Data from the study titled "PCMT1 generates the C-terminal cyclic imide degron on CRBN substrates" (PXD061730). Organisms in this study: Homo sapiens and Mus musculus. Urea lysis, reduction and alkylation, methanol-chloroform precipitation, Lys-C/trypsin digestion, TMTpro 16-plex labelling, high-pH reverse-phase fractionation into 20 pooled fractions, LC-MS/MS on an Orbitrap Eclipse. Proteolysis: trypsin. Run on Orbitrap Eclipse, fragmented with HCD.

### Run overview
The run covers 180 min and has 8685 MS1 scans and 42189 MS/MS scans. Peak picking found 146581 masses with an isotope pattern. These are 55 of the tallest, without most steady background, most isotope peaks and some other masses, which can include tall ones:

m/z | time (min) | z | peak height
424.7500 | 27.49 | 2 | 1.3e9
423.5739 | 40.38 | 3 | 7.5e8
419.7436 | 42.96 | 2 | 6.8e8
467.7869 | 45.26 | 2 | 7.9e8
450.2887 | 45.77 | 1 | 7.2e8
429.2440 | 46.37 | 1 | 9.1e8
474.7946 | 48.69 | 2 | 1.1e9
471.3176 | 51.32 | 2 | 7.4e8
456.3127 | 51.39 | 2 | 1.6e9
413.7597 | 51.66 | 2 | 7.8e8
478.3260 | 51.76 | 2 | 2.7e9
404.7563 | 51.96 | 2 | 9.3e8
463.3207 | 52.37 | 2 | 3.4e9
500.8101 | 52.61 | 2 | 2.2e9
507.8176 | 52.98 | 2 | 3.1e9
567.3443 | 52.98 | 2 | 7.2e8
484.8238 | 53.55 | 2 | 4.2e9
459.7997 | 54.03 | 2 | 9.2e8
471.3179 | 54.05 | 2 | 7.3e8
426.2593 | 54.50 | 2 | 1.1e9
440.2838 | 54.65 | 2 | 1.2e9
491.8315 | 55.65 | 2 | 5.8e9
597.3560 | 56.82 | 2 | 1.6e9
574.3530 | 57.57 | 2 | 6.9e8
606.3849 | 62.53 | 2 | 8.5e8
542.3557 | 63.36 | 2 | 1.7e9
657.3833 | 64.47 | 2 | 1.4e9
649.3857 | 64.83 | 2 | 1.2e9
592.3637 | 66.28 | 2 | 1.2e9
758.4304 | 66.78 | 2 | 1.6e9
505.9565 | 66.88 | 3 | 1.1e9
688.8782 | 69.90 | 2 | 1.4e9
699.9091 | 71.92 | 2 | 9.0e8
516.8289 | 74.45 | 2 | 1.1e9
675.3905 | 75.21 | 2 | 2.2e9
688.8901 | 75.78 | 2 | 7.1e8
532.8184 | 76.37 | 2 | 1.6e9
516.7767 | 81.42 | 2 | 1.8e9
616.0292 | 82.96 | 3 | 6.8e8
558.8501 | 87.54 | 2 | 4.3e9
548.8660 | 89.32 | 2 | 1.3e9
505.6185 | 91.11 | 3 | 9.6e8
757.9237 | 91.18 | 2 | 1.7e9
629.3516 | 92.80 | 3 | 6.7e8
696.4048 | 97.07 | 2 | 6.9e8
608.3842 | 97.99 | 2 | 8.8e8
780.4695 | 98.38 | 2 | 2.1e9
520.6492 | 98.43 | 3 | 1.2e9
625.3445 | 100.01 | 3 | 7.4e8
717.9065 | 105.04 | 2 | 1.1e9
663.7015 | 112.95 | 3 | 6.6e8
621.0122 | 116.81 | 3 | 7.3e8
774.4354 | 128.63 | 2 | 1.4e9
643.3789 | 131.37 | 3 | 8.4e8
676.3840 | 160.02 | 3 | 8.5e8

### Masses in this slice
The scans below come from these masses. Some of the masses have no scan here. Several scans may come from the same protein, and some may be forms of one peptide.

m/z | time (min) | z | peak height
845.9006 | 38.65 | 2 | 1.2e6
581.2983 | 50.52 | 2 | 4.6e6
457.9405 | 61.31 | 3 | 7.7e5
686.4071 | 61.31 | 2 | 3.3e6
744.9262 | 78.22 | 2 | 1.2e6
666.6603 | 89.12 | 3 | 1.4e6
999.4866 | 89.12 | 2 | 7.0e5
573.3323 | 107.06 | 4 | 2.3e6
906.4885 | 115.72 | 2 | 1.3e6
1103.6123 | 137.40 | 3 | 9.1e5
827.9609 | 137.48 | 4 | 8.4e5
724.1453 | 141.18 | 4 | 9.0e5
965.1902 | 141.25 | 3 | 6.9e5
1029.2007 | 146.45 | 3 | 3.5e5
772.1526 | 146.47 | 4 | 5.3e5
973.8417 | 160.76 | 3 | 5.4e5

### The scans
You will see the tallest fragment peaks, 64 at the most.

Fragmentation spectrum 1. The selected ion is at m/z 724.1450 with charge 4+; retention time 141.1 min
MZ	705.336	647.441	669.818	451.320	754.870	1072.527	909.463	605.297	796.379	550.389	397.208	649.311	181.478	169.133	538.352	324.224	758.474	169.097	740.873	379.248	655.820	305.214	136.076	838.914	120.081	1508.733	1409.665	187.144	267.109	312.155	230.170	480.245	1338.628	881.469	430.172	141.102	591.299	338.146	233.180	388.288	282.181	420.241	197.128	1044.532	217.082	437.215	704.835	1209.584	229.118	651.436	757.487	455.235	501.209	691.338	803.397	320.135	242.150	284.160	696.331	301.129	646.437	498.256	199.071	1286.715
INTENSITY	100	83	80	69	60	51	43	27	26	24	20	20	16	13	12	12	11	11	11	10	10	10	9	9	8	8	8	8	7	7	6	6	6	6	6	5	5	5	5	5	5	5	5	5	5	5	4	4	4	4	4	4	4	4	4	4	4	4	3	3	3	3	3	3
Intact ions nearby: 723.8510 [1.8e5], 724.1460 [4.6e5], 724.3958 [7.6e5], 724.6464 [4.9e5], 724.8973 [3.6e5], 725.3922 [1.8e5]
Likeliest peptide: (tmtpro)-DNDFIYHEAVPALDTLQPVK(tmtpro) - almost certain
Source protein: Tyrosine-protein phosphatase non-receptor type 23 (Ptpn23, Q6PB44)
What each peak is:
451.320	y1
550.389	y2
647.441	y3
324.224	y3²⁺
420.241	b1
649.311	b3
796.379	b4
909.463	b5
1072.527	b6
1209.584	b7
605.297	b7²⁺
1338.628	b8
669.818	b8²⁺
1409.665	b9
705.336	b9²⁺
1508.733	b10
754.870	b10²⁺
803.397	b11²⁺
838.914	b12²⁺
757.487	y4-H2O
758.474	y4-NH3
696.331	b9-H2O²⁺
881.469	a5
1044.532	a6
141.102	int. PA-CO
169.097	int. PA
169.133	int. VP-CO
197.128	int. VP
199.071	int. DT-H2O
217.082	int. DT
229.118	int. LD
242.150	int. LQ
267.109	int. HE
282.181	int. PAL
301.129	int. YH
320.135	int. HEA-H2O
338.146	int. HEA
397.208	int. EAVP
430.172	int. YHE
437.215	int. HEAV
498.256	int. PALDT
501.209	int. YHEA
120.081	immonium F
136.076	immonium Y
305.214	tag ion

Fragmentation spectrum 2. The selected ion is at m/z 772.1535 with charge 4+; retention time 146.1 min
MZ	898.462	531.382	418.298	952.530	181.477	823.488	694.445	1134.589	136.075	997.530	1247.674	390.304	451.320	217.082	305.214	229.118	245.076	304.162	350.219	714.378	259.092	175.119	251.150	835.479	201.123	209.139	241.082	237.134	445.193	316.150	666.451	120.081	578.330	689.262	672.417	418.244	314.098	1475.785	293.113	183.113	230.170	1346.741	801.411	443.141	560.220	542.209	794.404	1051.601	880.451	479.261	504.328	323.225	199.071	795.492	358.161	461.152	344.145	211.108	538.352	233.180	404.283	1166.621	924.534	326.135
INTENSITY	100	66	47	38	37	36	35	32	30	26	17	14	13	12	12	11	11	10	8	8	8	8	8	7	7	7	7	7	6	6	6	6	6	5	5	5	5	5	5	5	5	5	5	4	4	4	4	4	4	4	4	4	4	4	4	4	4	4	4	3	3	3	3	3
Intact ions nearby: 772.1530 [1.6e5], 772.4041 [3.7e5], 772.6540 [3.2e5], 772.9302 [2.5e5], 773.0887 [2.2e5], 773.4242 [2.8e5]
Likeliest peptide: (tmtpro)-ILYEEVDESEVEVIHVPSPALEER - almost certain
Source protein: Dipeptidyl peptidase 9 (Dpp9, Q8BVG4)
What each peak is:
175.119	y1
304.162	y2
714.378	y6
801.411	y7
898.462	y8
997.530	y9
1134.589	y10
1247.674	y11
1346.741	y12
1475.785	y13
418.298	b1
531.382	b2
694.445	b3
823.488	b4
952.530	b5
1051.601	b6
1166.621	b7
880.451	y8-H2O
390.304	a1
666.451	a3
795.492	a4
924.534	a5
199.071	int. ES-H2O
201.123	int. EV-CO
209.139	int. HV-CO
211.108	int. EV-H2O
217.082	int. ES
229.118	int. EV
237.134	int. HV
241.082	int. EE-H2O
245.076	int. DE
251.150	int. IH
259.092	int. EE
293.113	int. YE
316.150	int. SEV
326.135	int. EVD-H2O
344.145	int. EVD
350.219	int. VIH
358.161	int. EEV
445.193	int. ESEV
461.152	int. DESE
479.261	int. EVIH
136.075	immonium Y
305.214	tag ion

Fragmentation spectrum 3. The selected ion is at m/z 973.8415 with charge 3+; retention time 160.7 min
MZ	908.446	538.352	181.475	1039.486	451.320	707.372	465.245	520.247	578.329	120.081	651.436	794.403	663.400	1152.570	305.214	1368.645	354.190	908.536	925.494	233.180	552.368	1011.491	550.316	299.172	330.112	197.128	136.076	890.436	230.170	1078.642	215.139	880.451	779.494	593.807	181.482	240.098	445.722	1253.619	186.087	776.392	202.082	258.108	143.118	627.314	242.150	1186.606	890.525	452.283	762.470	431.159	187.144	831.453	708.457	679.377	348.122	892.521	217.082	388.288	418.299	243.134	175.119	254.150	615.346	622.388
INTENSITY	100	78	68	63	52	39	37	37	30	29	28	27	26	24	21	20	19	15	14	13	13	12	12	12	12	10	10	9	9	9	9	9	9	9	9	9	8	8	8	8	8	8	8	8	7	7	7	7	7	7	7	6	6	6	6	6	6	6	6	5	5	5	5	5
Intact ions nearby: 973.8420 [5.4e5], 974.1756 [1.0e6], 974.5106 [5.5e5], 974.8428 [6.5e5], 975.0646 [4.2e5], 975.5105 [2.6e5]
Likeliest peptide: (tmtpro)-C(cam)IESNMLTDMTLQGIEQISK(tmtpro) - almost certain
Source protein: DNA-directed RNA polymerase II subunit RPB1 (Polr2a, P08775)
What each peak is:
451.320	y1
538.352	y2
651.436	y3
779.494	y4
908.536	y5
1078.642	y7
465.245	b1
578.329	b2
707.372	b3
794.403	b4
908.446	b5
1039.486	b6
1152.570	b7
1253.619	b8
1368.645	b9
762.470	y4-NH3
890.525	y5-H2O
776.392	b4-H2O
890.436	b5-H2O
679.377	a3
880.451	a5
1011.491	a6
186.087	int. QG
187.144	int. LT-CO
197.128	int. LT-H2O
202.082	int. SN
215.139	int. LT
217.082	int. ES
240.098	int. EQ-H2O
242.150	int. LQ
243.134	int. IE
258.108	int. EQ
299.172	int. LQG
330.112	int. TDM-H2O
348.122	int. TDM
305.214	tag ion

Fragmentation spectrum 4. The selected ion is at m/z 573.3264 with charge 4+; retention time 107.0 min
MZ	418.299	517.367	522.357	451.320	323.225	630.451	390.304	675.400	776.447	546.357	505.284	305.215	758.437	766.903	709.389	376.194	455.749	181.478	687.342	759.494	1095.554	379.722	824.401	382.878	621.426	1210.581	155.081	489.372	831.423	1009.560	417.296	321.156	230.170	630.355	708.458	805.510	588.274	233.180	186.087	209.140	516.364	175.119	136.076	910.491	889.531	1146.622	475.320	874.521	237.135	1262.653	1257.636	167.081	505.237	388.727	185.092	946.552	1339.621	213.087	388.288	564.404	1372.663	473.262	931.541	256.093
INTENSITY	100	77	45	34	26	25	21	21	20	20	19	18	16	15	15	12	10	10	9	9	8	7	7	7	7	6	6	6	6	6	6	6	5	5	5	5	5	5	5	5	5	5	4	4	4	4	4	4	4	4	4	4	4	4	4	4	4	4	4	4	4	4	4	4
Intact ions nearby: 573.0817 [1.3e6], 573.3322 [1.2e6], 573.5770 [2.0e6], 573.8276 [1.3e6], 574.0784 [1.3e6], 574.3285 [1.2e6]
Likeliest peptide: (tmtpro)-LQETLGQ(deam)AGAGPGPSVAK(tmtpro) - highly likely
Source protein: Tyrosine-protein phosphatase non-receptor type 23 (Ptpn23, Q6PB44)
What each peak is:
451.320	y1
522.357	y2
621.426	y3
708.458	y4
805.510	y5
418.299	b1
546.357	b2
675.400	b3
776.447	b4
889.531	b5
946.552	b6
758.437	b4-H2O
390.304	a1
155.081	int. GP
167.081	int. PS-H2O
185.092	int. PS
186.087	int. GAG
305.215	tag ion

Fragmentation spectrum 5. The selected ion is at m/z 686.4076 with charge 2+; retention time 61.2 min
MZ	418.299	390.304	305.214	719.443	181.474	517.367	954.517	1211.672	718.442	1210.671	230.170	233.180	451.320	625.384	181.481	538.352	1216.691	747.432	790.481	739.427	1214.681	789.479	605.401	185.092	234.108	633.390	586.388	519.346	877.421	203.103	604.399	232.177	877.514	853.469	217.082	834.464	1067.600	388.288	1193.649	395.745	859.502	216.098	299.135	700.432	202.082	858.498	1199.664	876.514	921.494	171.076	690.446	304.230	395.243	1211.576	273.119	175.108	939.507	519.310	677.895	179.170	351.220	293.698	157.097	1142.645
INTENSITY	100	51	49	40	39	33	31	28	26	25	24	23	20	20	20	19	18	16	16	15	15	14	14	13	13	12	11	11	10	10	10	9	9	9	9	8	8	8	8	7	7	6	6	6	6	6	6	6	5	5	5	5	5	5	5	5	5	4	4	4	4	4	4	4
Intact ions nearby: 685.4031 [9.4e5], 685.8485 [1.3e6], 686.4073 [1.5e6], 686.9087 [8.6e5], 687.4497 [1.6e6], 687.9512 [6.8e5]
Likeliest peptide: (tmtpro)-ITNNSSK(tmtpro) - almost certain
Source protein: Glycerol-3-phosphate phosphatase (Pgp, Q8CHP8)
What each peak is:
451.320	y1
538.352	y2
625.384	y3
739.427	y4
853.469	y5
954.517	y6
418.299	b1
519.346	b2
633.390	b3
747.432	b4
834.464	b5
921.494	b6
390.304	a1
677.895	p-NH3²⁺
305.214	tag ion

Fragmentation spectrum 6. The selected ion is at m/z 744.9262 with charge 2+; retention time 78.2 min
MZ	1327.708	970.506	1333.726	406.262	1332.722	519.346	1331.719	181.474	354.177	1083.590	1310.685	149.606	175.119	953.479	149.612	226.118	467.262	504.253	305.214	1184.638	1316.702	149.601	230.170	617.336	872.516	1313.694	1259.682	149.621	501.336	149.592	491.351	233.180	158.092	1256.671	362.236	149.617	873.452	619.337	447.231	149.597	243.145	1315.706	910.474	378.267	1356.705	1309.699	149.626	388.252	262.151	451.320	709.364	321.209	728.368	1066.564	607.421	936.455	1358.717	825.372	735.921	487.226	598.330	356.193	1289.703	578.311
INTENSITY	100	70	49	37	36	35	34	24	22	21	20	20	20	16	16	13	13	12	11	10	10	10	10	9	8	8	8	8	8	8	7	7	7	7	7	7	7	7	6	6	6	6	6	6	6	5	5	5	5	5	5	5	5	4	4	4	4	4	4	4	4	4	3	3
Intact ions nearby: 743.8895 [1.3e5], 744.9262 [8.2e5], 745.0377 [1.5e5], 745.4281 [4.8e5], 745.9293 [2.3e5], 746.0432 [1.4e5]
Likeliest peptide: (tmtpro)-TLPQQLGGQSR - almost certain
Source protein: Cytosolic carboxypeptidase 1 (Agtpbp1, Q641K1)
What each peak is:
175.119	y1
262.151	y2
447.231	y4
504.253	y5
617.336	y6
873.452	y8
970.506	y9
1083.590	y10
406.262	b1
519.346	b2
872.516	b5
158.092	y1-NH3
487.226	y5-NH3
728.368	y7-NH3
953.479	y9-NH3
1066.564	y10-NH3
501.336	b2-H2O
378.267	a1
491.351	a2
735.921	p-H2O²⁺
354.177	int. PQQ
356.193	int. QLGG
467.262	int. LPQQ
305.214	tag ion

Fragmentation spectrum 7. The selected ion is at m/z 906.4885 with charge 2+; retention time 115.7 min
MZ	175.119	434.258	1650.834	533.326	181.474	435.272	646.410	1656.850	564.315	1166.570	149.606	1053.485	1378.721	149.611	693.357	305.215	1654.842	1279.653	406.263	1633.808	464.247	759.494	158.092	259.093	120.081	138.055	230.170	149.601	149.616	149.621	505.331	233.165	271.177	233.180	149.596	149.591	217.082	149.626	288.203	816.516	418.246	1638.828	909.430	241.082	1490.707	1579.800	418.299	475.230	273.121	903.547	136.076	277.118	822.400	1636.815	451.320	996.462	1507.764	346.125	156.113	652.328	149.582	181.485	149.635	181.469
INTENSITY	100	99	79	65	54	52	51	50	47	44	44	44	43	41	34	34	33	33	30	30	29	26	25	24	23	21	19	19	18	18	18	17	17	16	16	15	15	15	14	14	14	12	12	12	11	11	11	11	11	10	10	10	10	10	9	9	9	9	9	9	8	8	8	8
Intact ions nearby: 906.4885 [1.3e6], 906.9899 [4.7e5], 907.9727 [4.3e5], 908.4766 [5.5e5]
Likeliest peptide: (tmtpro)-EVILGSSEEEFIR - almost certain
Source protein: 1-phosphatidylinositol 3-phosphate 5-kinase (Pikfyve, Q9Z1T6)
What each peak is:
175.119	y1
288.203	y2
435.272	y3
564.315	y4
693.357	y5
822.400	y6
909.430	y7
996.462	y8
1053.485	y9
1166.570	y10
1279.653	y11
1378.721	y12
434.258	b1
533.326	b2
646.410	b3
759.494	b4
816.516	b5
903.547	b6
158.092	y1-NH3
271.177	y2-NH3
418.246	y3-NH3
406.263	a1
505.331	a2
217.082	int. SE
241.082	int. EE-H2O
259.093	int. EE
277.118	int. EF
346.125	int. SEE
120.081	immonium F
305.215	tag ion

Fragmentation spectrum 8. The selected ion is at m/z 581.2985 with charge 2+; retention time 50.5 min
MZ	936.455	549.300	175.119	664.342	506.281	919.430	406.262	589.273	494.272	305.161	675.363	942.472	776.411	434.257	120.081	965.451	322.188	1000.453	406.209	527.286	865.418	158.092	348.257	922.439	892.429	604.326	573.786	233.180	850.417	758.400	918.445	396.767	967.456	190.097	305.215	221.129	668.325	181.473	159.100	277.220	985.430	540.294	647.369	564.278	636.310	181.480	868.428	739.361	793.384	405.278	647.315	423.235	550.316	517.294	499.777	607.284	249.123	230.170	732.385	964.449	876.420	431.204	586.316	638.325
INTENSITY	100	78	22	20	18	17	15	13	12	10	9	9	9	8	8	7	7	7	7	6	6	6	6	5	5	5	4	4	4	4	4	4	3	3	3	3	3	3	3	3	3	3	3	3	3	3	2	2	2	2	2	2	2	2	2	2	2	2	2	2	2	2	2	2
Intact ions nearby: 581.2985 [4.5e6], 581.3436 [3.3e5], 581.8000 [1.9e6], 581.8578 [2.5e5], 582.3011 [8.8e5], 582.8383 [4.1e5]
Likeliest peptide: (tmtpro)-EM(ox)SATFR - almost certain
Source protein: Lysophosphatidic acid receptor 1 (Lpar1, P61793)
What each peak is:
175.119	y1
322.188	y2
423.235	y3
494.272	y4
434.257	b1
668.325	b3
739.361	b4
158.092	y1-NH3
305.161	y2-NH3
406.209	y3-NH3
564.278	y5-NH3
664.342	y6-CH4SO
517.294	b2-CH4SO
604.326	b3-CH4SO
675.363	b4-CH4SO
776.411	b5-CH4SO
406.262	a1
549.300	p-CH4SO²⁺
120.081	immonium F
305.215	tag ion

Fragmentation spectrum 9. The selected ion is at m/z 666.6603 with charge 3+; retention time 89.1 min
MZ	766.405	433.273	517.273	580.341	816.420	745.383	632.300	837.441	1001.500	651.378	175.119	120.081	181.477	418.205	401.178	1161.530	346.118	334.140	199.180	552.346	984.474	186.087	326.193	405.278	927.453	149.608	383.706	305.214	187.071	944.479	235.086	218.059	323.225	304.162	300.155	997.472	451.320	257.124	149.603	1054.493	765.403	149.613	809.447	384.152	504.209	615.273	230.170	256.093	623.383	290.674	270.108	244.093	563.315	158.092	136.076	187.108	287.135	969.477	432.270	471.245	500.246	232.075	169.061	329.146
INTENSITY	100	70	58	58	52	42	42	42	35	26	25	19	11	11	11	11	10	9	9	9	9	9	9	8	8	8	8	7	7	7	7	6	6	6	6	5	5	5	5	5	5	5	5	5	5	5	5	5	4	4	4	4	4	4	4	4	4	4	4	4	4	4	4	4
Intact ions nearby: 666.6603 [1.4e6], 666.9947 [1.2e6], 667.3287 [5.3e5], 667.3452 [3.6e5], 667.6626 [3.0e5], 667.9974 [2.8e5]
Likeliest peptide: (tmtpro)-QFADAC(cam)GQALDVNER - almost certain
Source protein: Dedicator of cytokinesis protein 10 (Dock10, Q8BZN6)
What each peak is:
175.119	y1
304.162	y2
418.205	y3
517.273	y4
632.300	y5
745.383	y6
816.420	y7
944.479	y8
1001.500	y9
1161.530	y10
433.273	b1
580.341	b2
651.378	b3
766.405	b4
837.441	b5
997.472	b6
1054.493	b7
158.092	y1-NH3
287.135	y2-NH3
401.178	y3-NH3
500.246	y4-NH3
615.273	y5-NH3
927.453	y8-NH3
984.474	y9-NH3
563.315	b2-NH3
405.278	a1
552.346	a2
623.383	a3
809.447	a5
969.477	a6
186.087	int. GQ
187.071	int. AD
218.059	int. C(cam)G
232.075	int. AC(cam)
244.093	int. NE
257.124	int. GQA
300.155	int. ALD
329.146	int. DVN
334.140	int. FAD
346.118	int. C(cam)GQ
120.081	immonium F
305.214	tag ion

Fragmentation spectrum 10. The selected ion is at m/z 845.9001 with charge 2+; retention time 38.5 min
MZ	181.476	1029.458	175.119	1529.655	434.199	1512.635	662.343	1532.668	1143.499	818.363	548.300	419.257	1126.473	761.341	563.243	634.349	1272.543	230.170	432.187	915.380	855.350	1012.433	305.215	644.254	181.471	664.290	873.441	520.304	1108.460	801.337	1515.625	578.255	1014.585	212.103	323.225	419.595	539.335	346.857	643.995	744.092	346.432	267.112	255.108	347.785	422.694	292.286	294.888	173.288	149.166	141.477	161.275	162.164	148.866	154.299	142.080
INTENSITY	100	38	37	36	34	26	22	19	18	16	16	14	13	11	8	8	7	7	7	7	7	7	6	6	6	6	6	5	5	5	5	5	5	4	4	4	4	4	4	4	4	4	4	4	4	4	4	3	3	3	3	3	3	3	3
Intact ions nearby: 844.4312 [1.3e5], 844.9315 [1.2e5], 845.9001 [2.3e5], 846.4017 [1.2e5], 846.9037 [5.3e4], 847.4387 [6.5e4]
Likeliest peptide: (tmtpro)-NENPNGPTEGSDR - almost certain
Source protein: Lysophosphatidic acid receptor 1 (Lpar1, P61793)
What each peak is:
175.119	y1
434.199	y4
563.243	y5
664.290	y6
761.341	y7
818.363	y8
1029.458	y10
1143.499	y11
1272.543	y12
419.257	b1
548.300	b2
662.343	b3
873.441	b5
801.337	y8-NH3
915.380	y9-NH3
1012.433	y10-NH3
1126.473	y11-NH3
520.304	a2
634.349	a3
212.103	int. NP
305.215	tag ion

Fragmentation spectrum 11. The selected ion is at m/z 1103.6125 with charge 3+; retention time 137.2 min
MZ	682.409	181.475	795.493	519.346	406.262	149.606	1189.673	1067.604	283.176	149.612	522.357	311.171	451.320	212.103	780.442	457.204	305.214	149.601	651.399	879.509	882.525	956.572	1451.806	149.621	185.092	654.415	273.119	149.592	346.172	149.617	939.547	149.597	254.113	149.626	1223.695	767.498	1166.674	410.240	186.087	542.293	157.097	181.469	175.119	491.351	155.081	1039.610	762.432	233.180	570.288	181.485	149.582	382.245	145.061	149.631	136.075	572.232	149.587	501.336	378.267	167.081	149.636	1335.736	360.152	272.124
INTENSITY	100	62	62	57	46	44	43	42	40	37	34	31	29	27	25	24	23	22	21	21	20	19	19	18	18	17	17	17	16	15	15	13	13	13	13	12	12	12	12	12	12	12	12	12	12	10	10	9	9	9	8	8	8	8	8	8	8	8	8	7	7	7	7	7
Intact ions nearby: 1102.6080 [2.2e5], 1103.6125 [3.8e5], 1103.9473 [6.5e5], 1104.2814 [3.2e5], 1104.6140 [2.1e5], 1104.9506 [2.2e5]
Likeliest peptide: (tmtpro)-TIYISGQVGLDPSSGQLVPGGVVEEAK(tmtpro) - almost certain
Source protein: 2-iminobutanoate/2-iminopropanoate deaminase (Rida, P52760)
What each peak is:
451.320	y1
522.357	y2
651.399	y3
780.442	y4
879.509	y5
1189.673	y9
406.262	b1
519.346	b2
682.409	b3
795.493	b4
882.525	b5
939.547	b6
1067.604	b7
1166.674	b8
1223.695	b9
1451.806	b11
762.432	y4-H2O
501.336	b2-H2O
378.267	a1
491.351	a2
654.415	a3
767.498	a4
1039.610	a7
145.061	int. SG
155.081	int. PG
157.097	int. VG
167.081	int. PS-H2O
185.092	int. PS
186.087	int. GQ
212.103	int. PGG
254.113	int. PSS-H2O
272.124	int. PSS
273.119	int. SGQ
311.171	int. VPGG
360.152	int. SSGQ
410.240	int. PGGVV
457.204	int. PSSGQ
570.288	int. PSSGQL
136.075	immonium Y
305.214	tag ion

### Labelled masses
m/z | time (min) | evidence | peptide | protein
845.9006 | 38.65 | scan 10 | (tmtpro)-NENPNGPTEGSDR | Lpar1
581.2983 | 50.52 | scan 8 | (tmtpro)-EM(ox)SATFR | Lpar1
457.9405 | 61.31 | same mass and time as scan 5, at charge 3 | (tmtpro)-ITNNSSK(tmtpro) | Pgp
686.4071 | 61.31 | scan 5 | (tmtpro)-ITNNSSK(tmtpro) | Pgp
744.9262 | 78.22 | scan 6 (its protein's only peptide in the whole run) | (tmtpro)-TLPQQLGGQSR | Agtpbp1 (rests on one peptide)
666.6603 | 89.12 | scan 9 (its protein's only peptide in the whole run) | (tmtpro)-QFADAC(cam)GQALDVNER | Dock10 (rests on one peptide)
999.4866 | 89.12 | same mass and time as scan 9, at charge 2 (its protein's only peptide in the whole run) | (tmtpro)-QFADAC(cam)GQALDVNER | Dock10 (rests on one peptide)
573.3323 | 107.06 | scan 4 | (tmtpro)-LQETLGQ(deam)AGAGPGPSVAK(tmtpro) | Ptpn23
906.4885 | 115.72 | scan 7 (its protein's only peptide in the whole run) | (tmtpro)-EVILGSSEEEFIR | Pikfyve (rests on one peptide)
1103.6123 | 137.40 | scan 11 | (tmtpro)-TIYISGQVGLDPSSGQLVPGGVVEEAK(tmtpro) | Rida
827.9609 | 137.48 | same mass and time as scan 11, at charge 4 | (tmtpro)-TIYISGQVGLDPSSGQLVPGGVVEEAK(tmtpro) | Rida
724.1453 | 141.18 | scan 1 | (tmtpro)-DNDFIYHEAVPALDTLQPVK(tmtpro) | Ptpn23
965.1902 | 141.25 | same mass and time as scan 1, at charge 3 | (tmtpro)-DNDFIYHEAVPALDTLQPVK(tmtpro) | Ptpn23
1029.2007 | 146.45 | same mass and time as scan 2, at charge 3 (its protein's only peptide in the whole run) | (tmtpro)-ILYEEVDESEVEVIHVPSPALEER | Dpp9 (rests on one peptide)
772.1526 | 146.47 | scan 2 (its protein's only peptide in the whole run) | (tmtpro)-ILYEEVDESEVEVIHVPSPALEER | Dpp9 (rests on one peptide)
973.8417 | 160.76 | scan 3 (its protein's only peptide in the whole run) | (tmtpro)-C(cam)IESNMLTDMTLQGIEQISK(tmtpro) | Polr2a (rests on one peptide)

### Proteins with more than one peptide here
- Scans 1 and 4: 2 peptides of Tyrosine-protein phosphatase non-receptor type 23 (Ptpn23, Q6PB44). These scans cover residues 315-334 and 473-490 of its 1692 residues.
- Scans 8 and 10: 2 peptides of Lysophosphatidic acid receptor 1 (Lpar1, P61793). These scans cover residues 317-323 and 331-343 of its 364 residues.